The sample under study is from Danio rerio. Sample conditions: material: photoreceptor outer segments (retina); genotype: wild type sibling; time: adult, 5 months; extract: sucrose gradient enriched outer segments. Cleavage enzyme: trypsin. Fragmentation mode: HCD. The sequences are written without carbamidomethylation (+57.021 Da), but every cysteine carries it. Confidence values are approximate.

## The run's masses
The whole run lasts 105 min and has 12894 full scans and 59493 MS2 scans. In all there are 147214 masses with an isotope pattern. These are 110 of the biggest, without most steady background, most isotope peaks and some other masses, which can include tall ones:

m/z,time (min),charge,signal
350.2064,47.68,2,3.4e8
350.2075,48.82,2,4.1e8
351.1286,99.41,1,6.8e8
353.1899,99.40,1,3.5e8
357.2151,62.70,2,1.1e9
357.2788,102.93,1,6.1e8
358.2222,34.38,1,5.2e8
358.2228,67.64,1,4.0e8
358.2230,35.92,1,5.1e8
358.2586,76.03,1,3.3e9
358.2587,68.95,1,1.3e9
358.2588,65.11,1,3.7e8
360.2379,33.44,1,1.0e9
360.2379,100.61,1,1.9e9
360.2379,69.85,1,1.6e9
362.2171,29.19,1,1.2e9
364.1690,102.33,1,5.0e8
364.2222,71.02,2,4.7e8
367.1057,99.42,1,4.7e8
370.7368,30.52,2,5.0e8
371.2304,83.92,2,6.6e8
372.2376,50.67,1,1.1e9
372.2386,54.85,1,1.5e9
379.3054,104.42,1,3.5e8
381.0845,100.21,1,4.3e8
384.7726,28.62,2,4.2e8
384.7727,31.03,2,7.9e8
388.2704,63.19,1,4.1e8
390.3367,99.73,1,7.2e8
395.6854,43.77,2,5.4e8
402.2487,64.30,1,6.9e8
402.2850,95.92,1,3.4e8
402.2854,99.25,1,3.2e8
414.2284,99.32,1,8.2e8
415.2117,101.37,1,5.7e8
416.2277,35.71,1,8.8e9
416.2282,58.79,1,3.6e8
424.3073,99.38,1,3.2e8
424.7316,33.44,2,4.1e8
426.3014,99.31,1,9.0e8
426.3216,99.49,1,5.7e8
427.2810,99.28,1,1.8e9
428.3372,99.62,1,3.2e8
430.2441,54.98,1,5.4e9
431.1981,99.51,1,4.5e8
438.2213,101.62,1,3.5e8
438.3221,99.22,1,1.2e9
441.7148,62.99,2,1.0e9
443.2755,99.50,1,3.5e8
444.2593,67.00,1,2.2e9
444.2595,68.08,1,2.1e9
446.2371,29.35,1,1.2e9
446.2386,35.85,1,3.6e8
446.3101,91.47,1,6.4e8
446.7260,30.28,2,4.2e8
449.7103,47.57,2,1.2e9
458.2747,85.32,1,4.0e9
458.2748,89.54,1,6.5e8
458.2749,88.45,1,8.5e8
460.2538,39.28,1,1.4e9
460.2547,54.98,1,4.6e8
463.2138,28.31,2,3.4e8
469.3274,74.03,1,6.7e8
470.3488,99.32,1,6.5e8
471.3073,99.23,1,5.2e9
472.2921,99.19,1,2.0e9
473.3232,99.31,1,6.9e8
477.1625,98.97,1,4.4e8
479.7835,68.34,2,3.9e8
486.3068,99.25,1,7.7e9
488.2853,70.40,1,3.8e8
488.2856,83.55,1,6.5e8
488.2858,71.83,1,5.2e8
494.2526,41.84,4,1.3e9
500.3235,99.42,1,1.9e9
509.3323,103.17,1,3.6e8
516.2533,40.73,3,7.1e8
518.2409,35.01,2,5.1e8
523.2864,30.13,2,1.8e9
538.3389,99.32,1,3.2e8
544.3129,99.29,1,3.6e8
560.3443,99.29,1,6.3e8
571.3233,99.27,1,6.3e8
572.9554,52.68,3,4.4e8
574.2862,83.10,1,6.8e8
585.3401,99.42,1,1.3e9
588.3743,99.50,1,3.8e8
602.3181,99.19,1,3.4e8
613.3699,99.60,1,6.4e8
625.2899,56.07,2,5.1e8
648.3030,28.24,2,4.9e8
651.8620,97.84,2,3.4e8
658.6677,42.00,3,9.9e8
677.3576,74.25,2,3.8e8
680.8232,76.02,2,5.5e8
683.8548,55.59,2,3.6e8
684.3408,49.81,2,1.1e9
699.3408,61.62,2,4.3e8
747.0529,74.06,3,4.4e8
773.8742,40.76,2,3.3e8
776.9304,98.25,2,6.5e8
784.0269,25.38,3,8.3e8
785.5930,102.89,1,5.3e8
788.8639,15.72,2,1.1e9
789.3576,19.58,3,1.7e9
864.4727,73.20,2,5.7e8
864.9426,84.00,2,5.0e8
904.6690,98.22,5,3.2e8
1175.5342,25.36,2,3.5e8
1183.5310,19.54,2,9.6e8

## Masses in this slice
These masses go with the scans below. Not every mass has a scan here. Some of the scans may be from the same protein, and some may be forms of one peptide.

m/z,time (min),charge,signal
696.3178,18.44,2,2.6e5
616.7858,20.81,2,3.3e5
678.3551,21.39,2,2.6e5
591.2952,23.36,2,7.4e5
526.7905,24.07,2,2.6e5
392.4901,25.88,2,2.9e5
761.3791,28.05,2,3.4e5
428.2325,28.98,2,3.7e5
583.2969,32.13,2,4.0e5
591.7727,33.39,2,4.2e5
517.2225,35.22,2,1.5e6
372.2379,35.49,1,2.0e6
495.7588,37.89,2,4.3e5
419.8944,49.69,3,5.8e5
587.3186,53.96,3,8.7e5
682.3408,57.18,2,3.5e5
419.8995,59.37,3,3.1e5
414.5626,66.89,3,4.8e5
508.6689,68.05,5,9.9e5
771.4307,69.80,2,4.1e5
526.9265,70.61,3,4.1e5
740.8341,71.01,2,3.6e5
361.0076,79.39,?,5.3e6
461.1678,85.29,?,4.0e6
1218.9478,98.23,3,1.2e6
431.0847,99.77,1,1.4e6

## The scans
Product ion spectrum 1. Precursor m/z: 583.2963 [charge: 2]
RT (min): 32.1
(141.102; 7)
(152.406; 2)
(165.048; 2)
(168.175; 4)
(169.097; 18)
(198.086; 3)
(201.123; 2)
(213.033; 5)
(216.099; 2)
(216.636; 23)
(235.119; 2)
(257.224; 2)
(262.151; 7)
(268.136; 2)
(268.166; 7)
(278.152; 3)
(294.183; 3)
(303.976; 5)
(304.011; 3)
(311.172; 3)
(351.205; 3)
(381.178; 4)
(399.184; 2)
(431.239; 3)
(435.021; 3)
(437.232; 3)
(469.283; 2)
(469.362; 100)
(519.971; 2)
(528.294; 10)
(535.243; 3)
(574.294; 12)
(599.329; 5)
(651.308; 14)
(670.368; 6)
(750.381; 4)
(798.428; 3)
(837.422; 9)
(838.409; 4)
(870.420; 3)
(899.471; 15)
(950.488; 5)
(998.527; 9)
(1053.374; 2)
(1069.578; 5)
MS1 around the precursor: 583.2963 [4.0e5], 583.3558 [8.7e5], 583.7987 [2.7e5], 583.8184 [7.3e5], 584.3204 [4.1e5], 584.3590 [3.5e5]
Rank 1: QSISVSSAQMK
Match probability: 99%
Alternatives: none found
Source protein: Carbonic anhydrase (ca2, A0A8M1PBD2)
Marked peaks:
(141.102; 7) ?
(152.406; 2) ?
(165.048; 2) ?
(168.175; 4) ?
(169.097; 18) ?
(198.086; 3) b2-H2O+
(201.123; 2) ?
(213.033; 5) ?
(216.099; 2) b2+
(216.636; 23) ?
(235.119; 2) ?
(257.224; 2) ?
(262.151; 7) ?
(268.136; 2) ?
(268.166; 7) ?
(278.152; 3) y2+
(294.183; 3) ?
(303.976; 5) ?
(304.011; 3) ?
(311.172; 3) b3-H2O+
(351.205; 3) ?
(381.178; 4) ?
(399.184; 2) b4-NH3+
(431.239; 3) ?
(435.021; 3) ?
(437.232; 3) ?
(469.283; 2) ?
(469.362; 100) ?
(519.971; 2) ?
(528.294; 10) ?
(535.243; 3) ?
(574.294; 12) p-H2O++
(599.329; 5) ?
(651.308; 14) y6+
(670.368; 6) ?
(750.381; 4) y7+
(798.428; 3) ?
(837.422; 9) y8+
(838.409; 4) ?
(870.420; 3) b9-H2O+
(899.471; 15) ?
(950.488; 5) y9+
(998.527; 9) ?
(1053.374; 2) ?
(1069.578; 5) ?

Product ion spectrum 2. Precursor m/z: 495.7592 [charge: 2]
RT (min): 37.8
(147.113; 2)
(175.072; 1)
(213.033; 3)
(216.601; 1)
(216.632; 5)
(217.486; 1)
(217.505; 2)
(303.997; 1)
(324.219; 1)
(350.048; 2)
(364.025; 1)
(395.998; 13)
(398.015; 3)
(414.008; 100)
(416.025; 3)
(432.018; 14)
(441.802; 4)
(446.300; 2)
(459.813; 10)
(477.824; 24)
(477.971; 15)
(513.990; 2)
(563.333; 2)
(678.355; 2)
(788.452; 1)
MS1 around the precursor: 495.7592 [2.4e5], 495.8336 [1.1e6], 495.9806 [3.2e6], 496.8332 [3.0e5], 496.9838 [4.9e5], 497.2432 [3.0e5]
Rank 1: DSDNLSVIK
Match probability: 90%
Alternatives: none found
Source protein: Protein MIX23 (mix23, Q6PBK1)
Marked peaks:
(147.113; 2) y1+
(175.072; 1) a2+
(213.033; 3) ?
(216.601; 1) ?
(216.632; 5) ?
(217.486; 1) ?
(217.505; 2) ?
(303.997; 1) ?
(324.219; 1) ?
(350.048; 2) ?
(364.025; 1) ?
(395.998; 13) ?
(398.015; 3) ?
(414.008; 100) ?
(416.025; 3) ?
(432.018; 14) ?
(441.802; 4) ?
(446.300; 2) y4+
(459.813; 10) ?
(477.824; 24) ?
(477.971; 15) ?
(513.990; 2) ?
(563.333; 2) ?
(678.355; 2) ?
(788.452; 1) y7+

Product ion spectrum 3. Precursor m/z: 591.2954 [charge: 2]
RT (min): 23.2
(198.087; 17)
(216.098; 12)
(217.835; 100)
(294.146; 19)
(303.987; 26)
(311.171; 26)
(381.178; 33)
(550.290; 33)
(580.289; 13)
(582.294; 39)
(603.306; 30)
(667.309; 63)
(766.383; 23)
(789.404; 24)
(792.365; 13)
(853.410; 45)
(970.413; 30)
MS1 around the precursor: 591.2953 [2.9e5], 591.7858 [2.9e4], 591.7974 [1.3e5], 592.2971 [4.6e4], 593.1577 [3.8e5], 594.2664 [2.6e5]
Relative to scan 1, this peptide measures about 16.00 Da heavier. The peaks in common include scan 1's b2+. Moved by the same mass: that scan's y2+ to 294.15, y6+ to 667.31, y7+ to 766.38, y8+ to 853.41.
Rank 1: QSISVSSAQM(+15.99)K
Match probability: 99%
Alternatives: none found
Source protein: Carbonic anhydrase (ca2, A0A8M1PBD2)
Marked peaks:
(198.087; 17) b2-H2O+
(216.098; 12) b2+
(217.835; 100) ?
(294.146; 19) y2+
(303.987; 26) ?
(311.171; 26) b3-H2O+
(381.178; 33) ?
(550.290; 33) ?
(580.289; 13) ?
(582.294; 39) p-H2O++
(603.306; 30) ?
(667.309; 63) y6+
(766.383; 23) y7+
(789.404; 24) ?
(792.365; 13) ?
(853.410; 45) y8+
(970.413; 30) ?

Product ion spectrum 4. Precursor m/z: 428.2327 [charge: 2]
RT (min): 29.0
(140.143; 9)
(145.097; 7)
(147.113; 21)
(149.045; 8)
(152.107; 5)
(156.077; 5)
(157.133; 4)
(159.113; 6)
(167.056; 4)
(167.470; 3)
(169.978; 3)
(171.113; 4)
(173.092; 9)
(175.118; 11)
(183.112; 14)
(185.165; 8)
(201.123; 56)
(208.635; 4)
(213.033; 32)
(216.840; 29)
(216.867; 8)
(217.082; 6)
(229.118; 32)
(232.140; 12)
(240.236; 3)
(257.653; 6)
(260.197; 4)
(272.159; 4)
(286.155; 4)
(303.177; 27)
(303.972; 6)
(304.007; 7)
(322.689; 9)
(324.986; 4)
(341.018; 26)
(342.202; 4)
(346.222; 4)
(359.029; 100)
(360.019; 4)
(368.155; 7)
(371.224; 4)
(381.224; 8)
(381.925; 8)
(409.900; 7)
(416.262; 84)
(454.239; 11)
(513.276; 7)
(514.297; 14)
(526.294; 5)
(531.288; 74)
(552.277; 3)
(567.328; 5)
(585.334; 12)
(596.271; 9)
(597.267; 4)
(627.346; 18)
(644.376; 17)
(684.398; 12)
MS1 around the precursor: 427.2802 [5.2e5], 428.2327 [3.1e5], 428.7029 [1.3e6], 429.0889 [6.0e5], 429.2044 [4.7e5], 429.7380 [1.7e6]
Rank 1: DLTHELK
Match probability: 85%
Alternatives: none found
Source protein: Protein bassoon isoform X1 (bsna, A0AC58GCG4)
Marked peaks:
(140.143; 9) ?
(145.097; 7) ?
(147.113; 21) y1+
(149.045; 8) ?
(152.107; 5) ?
(156.077; 5) ?
(157.133; 4) ?
(159.113; 6) ?
(167.056; 4) ?
(167.470; 3) ?
(169.978; 3) ?
(171.113; 4) ?
(173.092; 9) ?
(175.118; 11) ?
(183.112; 14) ?
(185.165; 8) ?
(201.123; 56) a2+
(208.635; 4) ?
(213.033; 32) ?
(216.840; 29) ?
(216.867; 8) ?
(217.082; 6) ?
(229.118; 32) b2+
(232.140; 12) ?
(240.236; 3) ?
(257.653; 6) ?
(260.197; 4) y2+
(272.159; 4) ?
(286.155; 4) ?
(303.177; 27) ?
(303.972; 6) ?
(304.007; 7) ?
(322.689; 9) ?
(324.986; 4) ?
(341.018; 26) ?
(342.202; 4) ?
(346.222; 4) ?
(359.029; 100) ?
(360.019; 4) ?
(368.155; 7) ?
(371.224; 4) ?
(381.224; 8) ?
(381.925; 8) ?
(409.900; 7) ?
(416.262; 84) ?
(454.239; 11) ?
(513.276; 7) ?
(514.297; 14) ?
(526.294; 5) y4+
(531.288; 74) ?
(552.277; 3) ?
(567.328; 5) ?
(585.334; 12) ?
(596.271; 9) b5+
(597.267; 4) ?
(627.346; 18) y5+
(644.376; 17) ?
(684.398; 12) ?

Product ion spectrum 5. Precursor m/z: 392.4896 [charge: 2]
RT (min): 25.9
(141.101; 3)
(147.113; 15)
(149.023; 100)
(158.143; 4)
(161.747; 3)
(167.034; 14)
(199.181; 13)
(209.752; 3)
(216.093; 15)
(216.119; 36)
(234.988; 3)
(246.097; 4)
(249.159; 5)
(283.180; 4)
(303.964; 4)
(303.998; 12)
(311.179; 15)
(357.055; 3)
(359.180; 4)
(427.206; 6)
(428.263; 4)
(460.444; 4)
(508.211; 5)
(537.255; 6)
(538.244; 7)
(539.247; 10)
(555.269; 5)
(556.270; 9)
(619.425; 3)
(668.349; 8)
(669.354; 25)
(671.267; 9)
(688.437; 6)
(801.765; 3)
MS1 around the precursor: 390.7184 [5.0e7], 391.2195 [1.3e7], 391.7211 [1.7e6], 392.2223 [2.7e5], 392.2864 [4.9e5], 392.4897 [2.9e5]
Rank 1: no confident match

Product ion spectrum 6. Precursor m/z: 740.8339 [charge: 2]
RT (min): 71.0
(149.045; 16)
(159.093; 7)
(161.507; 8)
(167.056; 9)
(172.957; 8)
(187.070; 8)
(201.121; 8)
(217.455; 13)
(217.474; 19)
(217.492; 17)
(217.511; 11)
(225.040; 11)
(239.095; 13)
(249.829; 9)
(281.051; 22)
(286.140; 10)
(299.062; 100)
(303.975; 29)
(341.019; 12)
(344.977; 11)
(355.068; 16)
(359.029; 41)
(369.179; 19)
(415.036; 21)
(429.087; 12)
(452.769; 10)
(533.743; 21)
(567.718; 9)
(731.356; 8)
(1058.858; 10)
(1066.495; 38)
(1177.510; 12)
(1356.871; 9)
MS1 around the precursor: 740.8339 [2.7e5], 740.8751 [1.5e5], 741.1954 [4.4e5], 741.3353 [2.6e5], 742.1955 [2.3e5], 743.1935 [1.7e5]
Rank 1: unknown

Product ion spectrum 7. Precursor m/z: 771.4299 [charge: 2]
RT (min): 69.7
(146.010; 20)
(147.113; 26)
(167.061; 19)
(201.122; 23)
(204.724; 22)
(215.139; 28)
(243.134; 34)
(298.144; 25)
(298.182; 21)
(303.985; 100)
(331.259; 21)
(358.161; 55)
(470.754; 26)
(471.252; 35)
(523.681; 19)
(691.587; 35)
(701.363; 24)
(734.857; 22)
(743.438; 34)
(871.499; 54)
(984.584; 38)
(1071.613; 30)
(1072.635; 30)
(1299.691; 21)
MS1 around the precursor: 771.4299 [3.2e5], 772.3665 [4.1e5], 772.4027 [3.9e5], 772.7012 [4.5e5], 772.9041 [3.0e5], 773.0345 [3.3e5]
Rank 1: LEDLSIQQNQLLK
Match probability: 99%
Alternatives: none found
Source protein: Protein bassoon isoform X1 (bsna, A0AC58GCG4)
Marked peaks:
(146.010; 20) ?
(147.113; 26) y1+
(167.061; 19) ?
(201.122; 23) int LS
(204.724; 22) ?
(215.139; 28) a2+
(243.134; 34) b2+
(298.144; 25) ?
(298.182; 21) ?
(303.985; 100) ?
(331.259; 21) ?
(358.161; 55) b3+
(470.754; 26) ?
(471.252; 35) ?
(523.681; 19) ?
(691.587; 35) ?
(701.363; 24) ?
(734.857; 22) ?
(743.438; 34) y6+
(871.499; 54) y7+
(984.584; 38) y8+
(1071.613; 30) y9+
(1072.635; 30) ?
(1299.691; 21) ?

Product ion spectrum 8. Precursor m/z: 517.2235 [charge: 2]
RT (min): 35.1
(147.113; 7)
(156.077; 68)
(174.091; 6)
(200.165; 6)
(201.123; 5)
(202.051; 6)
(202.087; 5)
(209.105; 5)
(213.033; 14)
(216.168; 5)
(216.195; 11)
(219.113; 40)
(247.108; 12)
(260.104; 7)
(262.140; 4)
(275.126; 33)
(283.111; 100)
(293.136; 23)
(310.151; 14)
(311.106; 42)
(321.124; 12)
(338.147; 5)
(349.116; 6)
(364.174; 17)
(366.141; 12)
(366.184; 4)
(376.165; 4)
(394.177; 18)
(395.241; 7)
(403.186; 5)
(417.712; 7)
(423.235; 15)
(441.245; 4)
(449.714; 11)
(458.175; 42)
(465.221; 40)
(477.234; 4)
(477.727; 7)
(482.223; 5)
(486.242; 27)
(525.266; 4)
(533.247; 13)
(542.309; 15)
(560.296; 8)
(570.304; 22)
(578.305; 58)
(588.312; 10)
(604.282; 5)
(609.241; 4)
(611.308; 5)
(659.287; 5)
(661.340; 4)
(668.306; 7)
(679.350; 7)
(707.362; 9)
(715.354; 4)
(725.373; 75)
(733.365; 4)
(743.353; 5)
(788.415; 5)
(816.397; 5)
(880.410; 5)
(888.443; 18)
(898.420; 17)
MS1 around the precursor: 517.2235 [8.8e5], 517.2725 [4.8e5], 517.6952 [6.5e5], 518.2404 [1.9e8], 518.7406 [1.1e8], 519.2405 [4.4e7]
Rank 1: (+42.01)-ADHWGYDK
Match probability: 90%
Alternatives: none found
Source protein: Carbonic anhydrase (ca2, A0A8M1PBD2)
Marked peaks:
(147.113; 7) y1+
(156.077; 68) ?
(174.091; 6) ?
(200.165; 6) ?
(201.123; 5) ?
(202.051; 6) ?
(202.087; 5) ?
(209.105; 5) ?
(213.033; 14) ?
(216.168; 5) ?
(216.195; 11) ?
(219.113; 40) ?
(247.108; 12) ?
(260.104; 7) ?
(262.140; 4) y2+
(275.126; 33) ?
(283.111; 100) ?
(293.136; 23) ?
(310.151; 14) ?
(311.106; 42) ?
(321.124; 12) ?
(338.147; 5) a3+
(349.116; 6) ?
(364.174; 17) ?
(366.141; 12) b3+
(366.184; 4) ?
(376.165; 4) ?
(394.177; 18) y6-H2O++
(395.241; 7) ?
(403.186; 5) y6++
(417.712; 7) ?
(423.235; 15) ?
(441.245; 4) ?
(449.714; 11) ?
(458.175; 42) ?
(465.221; 40) ?
(477.234; 4) ?
(477.727; 7) ?
(482.223; 5) y4+
(486.242; 27) ?
(525.266; 4) ?
(533.247; 13) ?
(542.309; 15) ?
(560.296; 8) ?
(570.304; 22) ?
(578.305; 58) ?
(588.312; 10) ?
(604.282; 5) ?
(609.241; 4) b5+
(611.308; 5) ?
(659.287; 5) ?
(661.340; 4) ?
(668.306; 7) y5+
(679.350; 7) ?
(707.362; 9) ?
(715.354; 4) ?
(725.373; 75) ?
(733.365; 4) ?
(743.353; 5) ?
(788.415; 5) ?
(816.397; 5) ?
(880.410; 5) ?
(888.443; 18) ?
(898.420; 17) ?

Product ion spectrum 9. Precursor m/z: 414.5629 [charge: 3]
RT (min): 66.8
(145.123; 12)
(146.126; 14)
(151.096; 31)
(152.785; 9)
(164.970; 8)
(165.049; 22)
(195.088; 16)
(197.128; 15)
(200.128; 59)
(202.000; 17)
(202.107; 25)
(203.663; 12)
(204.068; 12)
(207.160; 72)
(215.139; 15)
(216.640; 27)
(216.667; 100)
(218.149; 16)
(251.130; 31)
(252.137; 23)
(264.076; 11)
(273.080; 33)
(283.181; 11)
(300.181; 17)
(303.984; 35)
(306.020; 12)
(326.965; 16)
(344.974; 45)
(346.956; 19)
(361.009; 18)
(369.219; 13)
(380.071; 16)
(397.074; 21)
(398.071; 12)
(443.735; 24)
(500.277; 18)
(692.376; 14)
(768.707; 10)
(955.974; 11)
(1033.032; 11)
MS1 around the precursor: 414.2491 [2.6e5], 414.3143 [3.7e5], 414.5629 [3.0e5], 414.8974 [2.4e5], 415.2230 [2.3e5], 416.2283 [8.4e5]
Rank 1: ELLGHMMIVAK
Match probability: 90%
Alternatives: none found
Source protein: Histidine triad nucleotide-binding protein 1 (hint1, Q642J0)
Marked peaks:
(145.123; 12) ?
(146.126; 14) ?
(151.096; 31) ?
(152.785; 9) ?
(164.970; 8) ?
(165.049; 22) ?
(195.088; 16) ?
(197.128; 15) ?
(200.128; 59) ?
(202.000; 17) ?
(202.107; 25) ?
(203.663; 12) ?
(204.068; 12) ?
(207.160; 72) ?
(215.139; 15) a2+
(216.640; 27) ?
(216.667; 100) ?
(218.149; 16) y2+
(251.130; 31) ?
(252.137; 23) ?
(264.076; 11) ?
(273.080; 33) ?
(283.181; 11) ?
(300.181; 17) ?
(303.984; 35) ?
(306.020; 12) ?
(326.965; 16) ?
(344.974; 45) ?
(346.956; 19) ?
(361.009; 18) ?
(369.219; 13) ?
(380.071; 16) ?
(397.074; 21) ?
(398.071; 12) ?
(443.735; 24) y8++
(500.277; 18) y9++
(692.376; 14) y6+
(768.707; 10) ?
(955.974; 11) ?
(1033.032; 11) ?

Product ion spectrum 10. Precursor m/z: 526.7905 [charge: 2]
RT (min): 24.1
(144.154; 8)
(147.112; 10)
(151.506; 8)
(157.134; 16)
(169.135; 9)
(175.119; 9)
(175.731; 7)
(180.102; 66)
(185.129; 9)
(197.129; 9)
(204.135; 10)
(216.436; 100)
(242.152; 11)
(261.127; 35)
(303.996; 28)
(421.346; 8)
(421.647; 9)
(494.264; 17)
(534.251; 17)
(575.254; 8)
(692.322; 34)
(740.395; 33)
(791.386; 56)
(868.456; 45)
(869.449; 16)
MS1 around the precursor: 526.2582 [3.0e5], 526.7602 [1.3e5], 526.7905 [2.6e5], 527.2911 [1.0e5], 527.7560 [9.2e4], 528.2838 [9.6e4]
Rank 1: LAGAGGPPTSPK
Match probability: 90%
Alternatives: none found
Source protein: Protein bassoon isoform X1 (bsna, A0AC58GCG4)
Marked peaks:
(144.154; 8) ?
(147.112; 10) y1+
(151.506; 8) ?
(157.134; 16) a2+
(169.135; 9) ?
(175.119; 9) ?
(175.731; 7) ?
(180.102; 66) ?
(185.129; 9) b2+
(197.129; 9) ?
(204.135; 10) ?
(216.436; 100) ?
(242.152; 11) b3+
(261.127; 35) ?
(303.996; 28) ?
(421.346; 8) ?
(421.647; 9) ?
(494.264; 17) ?
(534.251; 17) ?
(575.254; 8) ?
(692.322; 34) ?
(740.395; 33) y8+
(791.386; 56) ?
(868.456; 45) y10+
(869.449; 16) ?

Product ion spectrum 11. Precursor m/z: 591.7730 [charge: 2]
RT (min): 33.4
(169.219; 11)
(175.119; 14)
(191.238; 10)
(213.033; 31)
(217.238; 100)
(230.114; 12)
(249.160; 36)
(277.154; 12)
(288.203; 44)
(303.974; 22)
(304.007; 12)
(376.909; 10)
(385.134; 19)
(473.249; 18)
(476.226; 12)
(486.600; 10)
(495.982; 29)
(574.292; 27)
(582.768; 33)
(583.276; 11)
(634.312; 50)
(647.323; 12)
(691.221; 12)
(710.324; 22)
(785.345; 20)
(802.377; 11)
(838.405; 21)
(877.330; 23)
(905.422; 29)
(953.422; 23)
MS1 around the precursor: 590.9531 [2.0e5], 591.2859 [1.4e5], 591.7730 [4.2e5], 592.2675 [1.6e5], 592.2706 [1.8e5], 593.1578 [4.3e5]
Rank 1: QTDGFSGSDLR
Match probability: 99%
Alternatives: none found
Source protein: Outer mitochondrial transmembrane helix translocase (atad1b, Q503W7)
Marked peaks:
(169.219; 11) ?
(175.119; 14) y1+
(191.238; 10) ?
(213.033; 31) ?
(217.238; 100) ?
(230.114; 12) b2+
(249.160; 36) ?
(277.154; 12) ?
(288.203; 44) y2+
(303.974; 22) ?
(304.007; 12) ?
(376.909; 10) ?
(385.134; 19) b4-NH3+
(473.249; 18) ?
(476.226; 12) ?
(486.600; 10) ?
(495.982; 29) ?
(574.292; 27) ?
(582.768; 33) p-H2O++
(583.276; 11) ?
(634.312; 50) y6+
(647.323; 12) ?
(691.221; 12) ?
(710.324; 22) ?
(785.345; 20) ?
(802.377; 11) ?
(838.405; 21) y8+
(877.330; 23) b9-H2O+
(905.422; 29) ?
(953.422; 23) y9+

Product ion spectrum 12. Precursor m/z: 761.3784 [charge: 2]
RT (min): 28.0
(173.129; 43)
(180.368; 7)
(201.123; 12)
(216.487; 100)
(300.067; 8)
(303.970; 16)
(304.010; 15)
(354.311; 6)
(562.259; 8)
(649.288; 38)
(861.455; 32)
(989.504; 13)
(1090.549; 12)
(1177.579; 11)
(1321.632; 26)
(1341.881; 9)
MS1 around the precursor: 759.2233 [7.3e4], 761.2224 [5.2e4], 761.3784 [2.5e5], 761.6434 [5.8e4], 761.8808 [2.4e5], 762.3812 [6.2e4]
Rank 1: TVSGSTQVISDQSGR
Match probability: 99%
Alternatives: none found
Source protein: Protein bassoon isoform X1 (bsna, A0AC58GCG4)
Marked peaks:
(173.129; 43) a2+
(180.368; 7) ?
(201.123; 12) b2+
(216.487; 100) ?
(300.067; 8) ?
(303.970; 16) ?
(304.010; 15) ?
(354.311; 6) ?
(562.259; 8) y5+
(649.288; 38) y6+
(861.455; 32) ?
(989.504; 13) y9+
(1090.549; 12) y10+
(1177.579; 11) y11+
(1321.632; 26) y13+
(1341.881; 9) ?

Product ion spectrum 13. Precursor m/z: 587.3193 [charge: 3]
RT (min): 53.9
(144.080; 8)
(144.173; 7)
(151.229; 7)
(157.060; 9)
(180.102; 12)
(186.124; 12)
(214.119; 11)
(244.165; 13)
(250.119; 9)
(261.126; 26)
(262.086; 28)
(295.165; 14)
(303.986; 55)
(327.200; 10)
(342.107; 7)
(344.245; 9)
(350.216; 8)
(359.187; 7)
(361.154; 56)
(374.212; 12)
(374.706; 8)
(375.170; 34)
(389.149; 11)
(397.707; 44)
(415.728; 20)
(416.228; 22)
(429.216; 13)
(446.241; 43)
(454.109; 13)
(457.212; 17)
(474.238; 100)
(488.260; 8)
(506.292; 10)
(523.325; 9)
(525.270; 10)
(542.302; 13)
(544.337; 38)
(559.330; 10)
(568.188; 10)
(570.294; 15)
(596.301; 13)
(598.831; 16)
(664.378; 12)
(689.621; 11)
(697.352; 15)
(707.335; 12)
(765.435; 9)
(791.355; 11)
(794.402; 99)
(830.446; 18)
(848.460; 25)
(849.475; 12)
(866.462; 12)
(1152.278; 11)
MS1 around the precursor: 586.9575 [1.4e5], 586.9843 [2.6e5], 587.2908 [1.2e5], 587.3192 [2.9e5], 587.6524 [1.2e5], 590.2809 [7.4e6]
Rank 1: IVHSLNTTVPTASFSGK via the M+1 peak
Match probability: 99%
Alternatives: none found
Source protein: Protein MIX23 (mix23, Q6PBK1)
Marked peaks:
(144.080; 8) ?
(144.173; 7) ?
(151.229; 7) ?
(157.060; 9) ?
(180.102; 12) ?
(186.124; 12) y2-H2O+
(214.119; 11) ?
(244.165; 13) ?
(250.119; 9) ?
(261.126; 26) ?
(262.086; 28) ?
(295.165; 14) ?
(303.986; 55) ?
(327.200; 10) ?
(342.107; 7) ?
(344.245; 9) ?
(350.216; 8) b3+
(359.187; 7) ?
(361.154; 56) ?
(374.212; 12) b7-H2O++
(374.706; 8) b7-NH3++
(375.170; 34) ?
(389.149; 11) ?
(397.707; 44) y8++
(415.728; 20) ?
(416.228; 22) ?
(429.216; 13) ?
(446.241; 43) ?
(454.109; 13) ?
(457.212; 17) ?
(474.238; 100) ?
(488.260; 8) ?
(506.292; 10) ?
(523.325; 9) ?
(525.270; 10) y5+
(542.302; 13) ?
(544.337; 38) ?
(559.330; 10) ?
(568.188; 10) ?
(570.294; 15) ?
(596.301; 13) y6+
(598.831; 16) ?
(664.378; 12) b6+
(689.621; 11) ?
(697.352; 15) y7+
(707.335; 12) ?
(765.435; 9) b7+
(791.355; 11) ?
(794.402; 99) y8+
(830.446; 18) ?
(848.460; 25) b8-H2O+
(849.475; 12) ?
(866.462; 12) b8+
(1152.278; 11) ?

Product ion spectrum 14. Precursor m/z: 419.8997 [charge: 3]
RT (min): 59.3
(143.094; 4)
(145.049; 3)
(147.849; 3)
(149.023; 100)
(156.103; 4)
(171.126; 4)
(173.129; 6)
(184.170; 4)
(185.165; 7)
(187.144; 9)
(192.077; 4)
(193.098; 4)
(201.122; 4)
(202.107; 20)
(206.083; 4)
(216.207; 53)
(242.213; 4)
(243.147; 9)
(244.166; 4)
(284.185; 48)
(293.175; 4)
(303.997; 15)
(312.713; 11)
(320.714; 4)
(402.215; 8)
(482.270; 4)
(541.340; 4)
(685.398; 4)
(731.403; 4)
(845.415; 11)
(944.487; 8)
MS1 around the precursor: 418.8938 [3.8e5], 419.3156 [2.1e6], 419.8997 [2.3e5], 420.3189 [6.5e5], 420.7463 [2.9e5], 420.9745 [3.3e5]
Rank 1: VTLVDTFTHPK
Match probability: 90%
Alternatives: none found
Source protein: Phenylalanine--tRNA ligase, mitochondrial (fars2, A8E4Z0)
Marked peaks:
(143.094; 4) ?
(145.049; 3) ?
(147.849; 3) ?
(149.023; 100) ?
(156.103; 4) ?
(171.126; 4) ?
(173.129; 6) a2+
(184.170; 4) ?
(185.165; 7) ?
(187.144; 9) ?
(192.077; 4) ?
(193.098; 4) ?
(201.122; 4) b2+
(202.107; 20) ?
(206.083; 4) ?
(216.207; 53) ?
(242.213; 4) ?
(243.147; 9) ?
(244.166; 4) y2+
(284.185; 48) ?
(293.175; 4) ?
(303.997; 15) ?
(312.713; 11) ?
(320.714; 4) ?
(402.215; 8) ?
(482.270; 4) y4+
(541.340; 4) ?
(685.398; 4) ?
(731.403; 4) ?
(845.415; 11) y7+
(944.487; 8) y8+

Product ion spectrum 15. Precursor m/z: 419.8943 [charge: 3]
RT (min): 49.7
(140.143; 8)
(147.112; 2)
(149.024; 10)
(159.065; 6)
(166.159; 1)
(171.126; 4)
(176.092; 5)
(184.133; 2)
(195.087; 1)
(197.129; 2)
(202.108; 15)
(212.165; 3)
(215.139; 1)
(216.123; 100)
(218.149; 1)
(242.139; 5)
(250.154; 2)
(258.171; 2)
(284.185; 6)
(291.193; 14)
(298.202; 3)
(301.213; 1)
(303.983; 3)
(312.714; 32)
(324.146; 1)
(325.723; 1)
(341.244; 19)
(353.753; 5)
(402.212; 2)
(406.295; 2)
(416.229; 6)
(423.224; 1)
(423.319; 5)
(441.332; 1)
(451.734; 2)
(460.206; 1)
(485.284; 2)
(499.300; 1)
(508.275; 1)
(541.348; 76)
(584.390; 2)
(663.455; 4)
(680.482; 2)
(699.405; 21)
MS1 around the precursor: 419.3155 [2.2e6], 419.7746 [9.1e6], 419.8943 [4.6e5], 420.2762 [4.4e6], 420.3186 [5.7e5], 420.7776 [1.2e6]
Rank 1: ELLGHMM(+15.99)IVAK
Match probability: 45%
Alternatives: ELLGHM(+15.99)MIVAK, probability 45%
Source protein: Histidine triad nucleotide-binding protein 1 (hint1, Q642J0)
Marked peaks under the best match:
(140.143; 8) ?
(147.112; 2) y1+
(149.024; 10) ?
(159.065; 6) ?
(166.159; 1) ?
(171.126; 4) ?
(176.092; 5) ?
(184.133; 2) ?
(195.087; 1) ?
(197.129; 2) ?
(202.108; 15) ?
(212.165; 3) ?
(215.139; 1) a2+
(216.123; 100) ?
(218.149; 1) y2+
(242.139; 5) ?
(250.154; 2) ?
(258.171; 2) ?
(284.185; 6) ?
(291.193; 14) ?
(298.202; 3) ?
(301.213; 1) ?
(303.983; 3) ?
(312.714; 32) ?
(324.146; 1) ?
(325.723; 1) ?
(341.244; 19) ?
(353.753; 5) ?
(402.212; 2) ?
(406.295; 2) ?
(416.229; 6) ?
(423.224; 1) y7++
(423.319; 5) ?
(441.332; 1) ?
(451.734; 2) y8++
(460.206; 1) ?
(485.284; 2) ?
(499.300; 1) ?
(508.275; 1) y9++
(541.348; 76) ?
(584.390; 2) ?
(663.455; 4) ?
(680.482; 2) ?
(699.405; 21) ?

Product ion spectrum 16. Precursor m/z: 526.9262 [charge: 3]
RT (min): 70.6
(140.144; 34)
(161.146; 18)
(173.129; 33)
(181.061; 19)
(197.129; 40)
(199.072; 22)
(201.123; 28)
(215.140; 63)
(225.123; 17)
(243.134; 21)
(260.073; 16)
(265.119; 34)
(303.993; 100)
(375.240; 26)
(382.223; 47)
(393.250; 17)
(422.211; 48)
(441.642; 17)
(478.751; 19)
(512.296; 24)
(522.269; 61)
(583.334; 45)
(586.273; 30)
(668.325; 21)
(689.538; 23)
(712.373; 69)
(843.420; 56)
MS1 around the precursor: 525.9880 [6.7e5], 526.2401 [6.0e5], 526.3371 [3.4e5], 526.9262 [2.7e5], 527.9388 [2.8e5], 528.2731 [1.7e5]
Rank 1: ELYESLMEAHLSR via the M+1 peak
Match probability: 99%
Alternatives: none found
Source protein: Protein MIX23 (mix23, Q6PBK1)
Marked peaks:
(140.144; 34) ?
(161.146; 18) ?
(173.129; 33) int SL-CO
(181.061; 19) ?
(197.129; 40) ?
(199.072; 22) ?
(201.123; 28) int SL
(215.140; 63) a2+
(225.123; 17) b2-H2O+
(243.134; 21) b2+
(260.073; 16) ?
(265.119; 34) ?
(303.993; 100) ?
(375.240; 26) y3+
(382.223; 47) ?
(393.250; 17) ?
(422.211; 48) y7++
(441.642; 17) ?
(478.751; 19) y8++
(512.296; 24) y4+
(522.269; 61) y9++
(583.334; 45) y5+
(586.273; 30) ?
(668.325; 21) y11++
(689.538; 23) ?
(712.373; 69) y6+
(843.420; 56) y7+

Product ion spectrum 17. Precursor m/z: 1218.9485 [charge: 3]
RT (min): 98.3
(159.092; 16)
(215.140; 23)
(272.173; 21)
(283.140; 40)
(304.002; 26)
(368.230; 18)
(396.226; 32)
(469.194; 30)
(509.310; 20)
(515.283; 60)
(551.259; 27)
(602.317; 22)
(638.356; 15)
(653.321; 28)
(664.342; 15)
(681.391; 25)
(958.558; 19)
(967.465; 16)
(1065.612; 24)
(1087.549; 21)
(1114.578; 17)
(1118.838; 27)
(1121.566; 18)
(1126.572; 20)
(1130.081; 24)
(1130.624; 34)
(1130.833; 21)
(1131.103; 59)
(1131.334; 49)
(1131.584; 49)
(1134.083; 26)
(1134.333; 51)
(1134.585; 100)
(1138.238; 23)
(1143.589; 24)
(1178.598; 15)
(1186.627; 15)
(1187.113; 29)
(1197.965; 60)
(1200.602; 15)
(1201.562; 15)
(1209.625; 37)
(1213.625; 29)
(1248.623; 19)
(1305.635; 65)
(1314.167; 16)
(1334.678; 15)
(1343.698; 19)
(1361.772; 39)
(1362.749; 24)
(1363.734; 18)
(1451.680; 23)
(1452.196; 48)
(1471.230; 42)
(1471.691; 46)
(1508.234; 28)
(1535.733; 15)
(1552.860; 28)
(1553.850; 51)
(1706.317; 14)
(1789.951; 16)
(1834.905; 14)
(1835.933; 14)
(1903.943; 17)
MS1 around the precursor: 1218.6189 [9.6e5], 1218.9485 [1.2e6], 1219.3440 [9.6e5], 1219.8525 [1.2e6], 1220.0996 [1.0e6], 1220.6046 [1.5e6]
Rank 1: EIPANIIYEDDQCIAFNDVAPQAPTHFLVVPR via the M+2 peak
Match probability: 80%
Alternatives: none found
Source protein: Histidine triad nucleotide-binding protein 1 (hint1, Q642J0), if the peptide is right
Marked peaks:
(159.092; 16) ?
(215.140; 23) a2+
(272.173; 21) y2+
(283.140; 40) ?
(304.002; 26) ?
(368.230; 18) ?
(396.226; 32) ?
(469.194; 30) ?
(509.310; 20) ?
(515.283; 60) ?
(551.259; 27) ?
(602.317; 22) ?
(638.356; 15) b6+
(653.321; 28) ?
(664.342; 15) ?
(681.391; 25) y12++
(958.558; 19) ?
(967.465; 16) ?
(1065.612; 24) y9+
(1087.549; 21) ?
(1114.578; 17) ?
(1118.838; 27) ?
(1121.566; 18) ?
(1126.572; 20) y20++
(1130.081; 24) ?
(1130.624; 34) ?
(1130.833; 21) ?
(1131.103; 59) ?
(1131.334; 49) ?
(1131.584; 49) ?
(1134.083; 26) ?
(1134.333; 51) ?
(1134.585; 100) ?
(1138.238; 23) ?
(1143.589; 24) ?
(1178.598; 15) ?
(1186.627; 15) ?
(1187.113; 29) ?
(1197.965; 60) ?
(1200.602; 15) ?
(1201.562; 15) ?
(1209.625; 37) ?
(1213.625; 29) ?
(1248.623; 19) ?
(1305.635; 65) y23++
(1314.167; 16) ?
(1334.678; 15) ?
(1343.698; 19) ?
(1361.772; 39) y12+
(1362.749; 24) ?
(1363.734; 18) ?
(1451.680; 23) y25++
(1452.196; 48) ?
(1471.230; 42) ?
(1471.691; 46) ?
(1508.234; 28) y26++
(1535.733; 15) b27++
(1552.860; 28) ?
(1553.850; 51) ?
(1706.317; 14) ?
(1789.951; 16) ?
(1834.905; 14) ?
(1835.933; 14) ?
(1903.943; 17) ?

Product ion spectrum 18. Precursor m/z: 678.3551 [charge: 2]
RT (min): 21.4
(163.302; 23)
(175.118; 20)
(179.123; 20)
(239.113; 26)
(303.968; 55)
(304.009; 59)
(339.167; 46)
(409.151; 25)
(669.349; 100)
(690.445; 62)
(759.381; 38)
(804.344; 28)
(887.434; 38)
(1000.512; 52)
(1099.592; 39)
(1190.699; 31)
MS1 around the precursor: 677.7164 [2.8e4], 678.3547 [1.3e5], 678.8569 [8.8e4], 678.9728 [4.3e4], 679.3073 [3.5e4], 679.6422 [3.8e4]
Rank 1: QQVLQQQQAER
Match probability: 99%
Alternatives: none found
Source protein: Protein bassoon isoform X1 (bsna, A0AC58GCG4)
Marked peaks:
(163.302; 23) ?
(175.118; 20) y1+
(179.123; 20) ?
(239.113; 26) b2-H2O+
(303.968; 55) ?
(304.009; 59) ?
(339.167; 46) b3-NH3+
(409.151; 25) ?
(669.349; 100) p-H2O++
(690.445; 62) ?
(759.381; 38) y6+
(804.344; 28) ?
(887.434; 38) y7+
(1000.512; 52) y8+
(1099.592; 39) y9+
(1190.699; 31) ?

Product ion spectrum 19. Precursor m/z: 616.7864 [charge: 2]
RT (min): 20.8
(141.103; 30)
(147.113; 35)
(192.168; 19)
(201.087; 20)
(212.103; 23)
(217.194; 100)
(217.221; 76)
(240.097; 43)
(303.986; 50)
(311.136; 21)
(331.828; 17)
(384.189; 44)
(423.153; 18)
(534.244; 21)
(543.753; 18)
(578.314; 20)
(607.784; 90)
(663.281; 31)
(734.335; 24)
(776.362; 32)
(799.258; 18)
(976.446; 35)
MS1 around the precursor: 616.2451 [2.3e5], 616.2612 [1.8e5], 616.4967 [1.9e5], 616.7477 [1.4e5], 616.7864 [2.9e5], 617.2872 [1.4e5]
Rank 1: QQAELEEEEK
Match probability: 99%
Alternatives: none found
Source protein: Protein bassoon isoform X1 (bsna, A0AC58GCG4)
Marked peaks:
(141.103; 30) ?
(147.113; 35) y1+
(192.168; 19) ?
(201.087; 20) int AE
(212.103; 23) ?
(217.194; 100) ?
(217.221; 76) ?
(240.097; 43) b2-NH3+
(303.986; 50) ?
(311.136; 21) b3-NH3+
(331.828; 17) ?
(384.189; 44) ?
(423.153; 18) ?
(534.244; 21) y4+
(543.753; 18) y9-H2O++
(578.314; 20) ?
(607.784; 90) p-H2O++
(663.281; 31) y5+
(734.335; 24) ?
(776.362; 32) y6+
(799.258; 18) ?
(976.446; 35) y8+

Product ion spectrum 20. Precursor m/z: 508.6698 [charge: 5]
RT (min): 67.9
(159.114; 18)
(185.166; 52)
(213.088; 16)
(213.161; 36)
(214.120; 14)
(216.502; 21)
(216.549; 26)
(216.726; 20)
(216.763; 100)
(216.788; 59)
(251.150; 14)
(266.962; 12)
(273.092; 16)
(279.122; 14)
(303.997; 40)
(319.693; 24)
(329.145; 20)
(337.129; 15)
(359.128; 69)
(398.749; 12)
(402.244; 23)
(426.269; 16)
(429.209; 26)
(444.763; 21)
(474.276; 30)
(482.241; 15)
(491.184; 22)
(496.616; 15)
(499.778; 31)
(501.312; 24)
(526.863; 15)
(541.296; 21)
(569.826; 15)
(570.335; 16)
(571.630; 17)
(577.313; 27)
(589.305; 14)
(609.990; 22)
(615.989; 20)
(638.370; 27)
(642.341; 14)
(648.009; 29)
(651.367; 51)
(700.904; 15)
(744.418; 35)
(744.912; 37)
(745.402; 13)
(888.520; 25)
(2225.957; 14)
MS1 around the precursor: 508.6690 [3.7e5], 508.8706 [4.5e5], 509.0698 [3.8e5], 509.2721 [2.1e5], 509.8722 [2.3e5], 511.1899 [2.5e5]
Rank 1: LVVNDGPDGGQSVYHIHIHVLGGR
Match probability: 99%
Alternatives: none found
Source protein: Histidine triad nucleotide-binding protein 1 (hint1, Q642J0)
Marked peaks:
(159.114; 18) ?
(185.166; 52) a2+
(213.088; 16) ?
(213.161; 36) b2+
(214.120; 14) ?
(216.502; 21) ?
(216.549; 26) ?
(216.726; 20) ?
(216.763; 100) ?
(216.788; 59) ?
(251.150; 14) ?
(266.962; 12) ?
(273.092; 16) ?
(279.122; 14) ?
(303.997; 40) ?
(319.693; 24) y6++
(329.145; 20) int VND
(337.129; 15) ?
(359.128; 69) ?
(398.749; 12) ?
(402.244; 23) y4+
(426.269; 16) b4+
(429.209; 26) ?
(444.763; 21) y8++
(474.276; 30) ?
(482.241; 15) ?
(491.184; 22) ?
(496.616; 15) y13+++
(499.778; 31) ?
(501.312; 24) y5+
(526.863; 15) ?
(541.296; 21) b5+
(569.826; 15) y10++
(570.335; 16) ?
(571.630; 17) ?
(577.313; 27) y16+++
(589.305; 14) ?
(609.990; 22) ?
(615.989; 20) ?
(638.370; 27) y6+
(642.341; 14) ?
(648.009; 29) y18+++
(651.367; 51) y11++
(700.904; 15) y12++
(744.418; 35) y13++
(744.912; 37) ?
(745.402; 13) ?
(888.520; 25) y8+
(2225.957; 14) ?

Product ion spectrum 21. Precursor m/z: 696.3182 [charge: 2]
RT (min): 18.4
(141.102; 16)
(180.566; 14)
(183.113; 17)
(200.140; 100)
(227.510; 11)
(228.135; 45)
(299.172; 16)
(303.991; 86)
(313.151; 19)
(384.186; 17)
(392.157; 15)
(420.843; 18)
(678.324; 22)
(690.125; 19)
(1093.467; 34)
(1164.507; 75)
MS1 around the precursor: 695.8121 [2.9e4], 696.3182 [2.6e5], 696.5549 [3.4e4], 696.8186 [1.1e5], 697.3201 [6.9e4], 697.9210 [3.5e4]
Rank 1: NIASQENETEEK
Match probability: 60%
Alternatives: none found
Source protein: Protein bassoon isoform X1 (bsna, A0AC58GCG4), if the peptide is right
Marked peaks:
(141.102; 16) ?
(180.566; 14) ?
(183.113; 17) ?
(200.140; 100) a2+
(227.510; 11) ?
(228.135; 45) b2+
(299.172; 16) b3+
(303.991; 86) ?
(313.151; 19) ?
(384.186; 17) ?
(392.157; 15) ?
(420.843; 18) ?
(678.324; 22) ?
(690.125; 19) ?
(1093.467; 34) y9+
(1164.507; 75) y10+

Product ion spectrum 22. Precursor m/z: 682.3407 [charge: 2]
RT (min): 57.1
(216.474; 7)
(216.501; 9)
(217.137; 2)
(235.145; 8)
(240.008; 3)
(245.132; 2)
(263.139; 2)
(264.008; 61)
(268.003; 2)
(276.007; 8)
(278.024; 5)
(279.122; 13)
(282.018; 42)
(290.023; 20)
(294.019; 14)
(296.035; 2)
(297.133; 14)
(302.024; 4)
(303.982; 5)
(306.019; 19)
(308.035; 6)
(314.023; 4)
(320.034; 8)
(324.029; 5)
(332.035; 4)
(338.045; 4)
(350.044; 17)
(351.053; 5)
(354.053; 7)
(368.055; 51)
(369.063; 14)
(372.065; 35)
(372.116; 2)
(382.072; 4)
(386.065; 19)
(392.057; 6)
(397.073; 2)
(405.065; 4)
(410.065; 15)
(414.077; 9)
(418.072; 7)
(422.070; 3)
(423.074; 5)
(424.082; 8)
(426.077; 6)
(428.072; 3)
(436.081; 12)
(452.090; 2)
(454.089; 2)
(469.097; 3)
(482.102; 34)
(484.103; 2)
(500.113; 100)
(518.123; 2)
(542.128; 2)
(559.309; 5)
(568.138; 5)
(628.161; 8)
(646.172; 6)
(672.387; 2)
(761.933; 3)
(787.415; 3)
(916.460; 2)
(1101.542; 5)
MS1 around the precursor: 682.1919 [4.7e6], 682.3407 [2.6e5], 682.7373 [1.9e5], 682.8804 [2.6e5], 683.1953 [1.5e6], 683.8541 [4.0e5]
Rank 1: YVNAEDLPSDLK
Match probability: 90%
Alternatives: none found
Source protein: NADH dehydrogenase [ubiquinone] iron-sulfur protein 8, mitochondrial (ndufs8b, A0A8M1N6N6)
Marked peaks:
(216.474; 7) ?
(216.501; 9) ?
(217.137; 2) ?
(235.145; 8) a2+
(240.008; 3) ?
(245.132; 2) ?
(263.139; 2) b2+
(264.008; 61) ?
(268.003; 2) ?
(276.007; 8) ?
(278.024; 5) ?
(279.122; 13) ?
(282.018; 42) ?
(290.023; 20) ?
(294.019; 14) ?
(296.035; 2) ?
(297.133; 14) ?
(302.024; 4) ?
(303.982; 5) ?
(306.019; 19) ?
(308.035; 6) ?
(314.023; 4) ?
(320.034; 8) ?
(324.029; 5) ?
(332.035; 4) ?
(338.045; 4) ?
(350.044; 17) ?
(351.053; 5) ?
(354.053; 7) ?
(368.055; 51) ?
(369.063; 14) ?
(372.065; 35) ?
(372.116; 2) ?
(382.072; 4) ?
(386.065; 19) ?
(392.057; 6) ?
(397.073; 2) ?
(405.065; 4) ?
(410.065; 15) ?
(414.077; 9) ?
(418.072; 7) ?
(422.070; 3) ?
(423.074; 5) ?
(424.082; 8) ?
(426.077; 6) ?
(428.072; 3) ?
(436.081; 12) ?
(452.090; 2) ?
(454.089; 2) ?
(469.097; 3) ?
(482.102; 34) ?
(484.103; 2) ?
(500.113; 100) ?
(518.123; 2) ?
(542.128; 2) ?
(559.309; 5) y5+
(568.138; 5) ?
(628.161; 8) ?
(646.172; 6) ?
(672.387; 2) y6+
(761.933; 3) ?
(787.415; 3) y7+
(916.460; 2) y8+
(1101.542; 5) y10+

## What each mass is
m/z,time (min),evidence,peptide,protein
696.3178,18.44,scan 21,NIASQENETEEK (uncertain),"bsna, if the peptide is right"
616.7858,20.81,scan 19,QQAELEEEEK,bsna
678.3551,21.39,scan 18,QQVLQQQQAER,bsna
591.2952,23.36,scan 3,QSISVSSAQM(+15.99)K,ca2
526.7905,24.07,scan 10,LAGAGGPPTSPK,bsna
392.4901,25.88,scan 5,unlabelled,-
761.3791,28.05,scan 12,TVSGSTQVISDQSGR,bsna
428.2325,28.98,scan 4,DLTHELK,bsna
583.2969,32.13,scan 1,QSISVSSAQMK,ca2
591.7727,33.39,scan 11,QTDGFSGSDLR,atad1b
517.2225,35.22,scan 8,(+42.01)-ADHWGYDK,ca2
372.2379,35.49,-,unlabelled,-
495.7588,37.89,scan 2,DSDNLSVIK,mix23
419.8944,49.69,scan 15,ELLGHMM(+15.99)IVAK (site uncertain),hint1
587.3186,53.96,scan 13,IVHSLNTTVPTASFSGK via the M+1 peak,mix23
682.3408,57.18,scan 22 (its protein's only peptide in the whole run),YVNAEDLPSDLK,ndufs8b (rests on one peptide)
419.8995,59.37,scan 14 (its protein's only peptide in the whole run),VTLVDTFTHPK,fars2 (rests on one peptide)
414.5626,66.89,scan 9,ELLGHMMIVAK,hint1
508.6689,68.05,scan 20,LVVNDGPDGGQSVYHIHIHVLGGR,hint1
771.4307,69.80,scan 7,LEDLSIQQNQLLK,bsna
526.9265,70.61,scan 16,ELYESLMEAHLSR via the M+1 peak,mix23
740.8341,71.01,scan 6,unlabelled,-
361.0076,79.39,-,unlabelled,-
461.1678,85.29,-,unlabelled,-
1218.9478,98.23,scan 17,EIPANIIYEDDQCIAFNDVAPQAPTHFLVVPR via the M+2 peak (uncertain),"hint1, if the peptide is right"
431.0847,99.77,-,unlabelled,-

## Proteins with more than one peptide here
- Scans 1, 3 and 8: 2 peptides of Carbonic anhydrase (ca2, A0A8M1PBD2). These scans cover residues 2-9 and 213-223 of its 260 residues.
- Scans 2, 13 and 16: 3 peptides of Protein MIX23 (mix23, Q6PBK1). These scans cover residues 30-46, 55-67 and 92-100 of its 144 residues.
- Scans 4, 7, 10, 12, 18 and 19: 6 peptides of Protein bassoon isoform X1 (bsna, A0AC58GCG4). These scans cover residues 53-64, 1862-1874, 2525-2535, 2575-2589, 3025-3031 and 3043-3052 of its 4097 residues. Scan 21 may belong here too.
- Scans 9, 15 and 20: 2 peptides of Histidine triad nucleotide-binding protein 1 (hint1, Q642J0). These scans cover residues 72-82 and 96-119 of its 126 residues. Scan 17 may belong here too.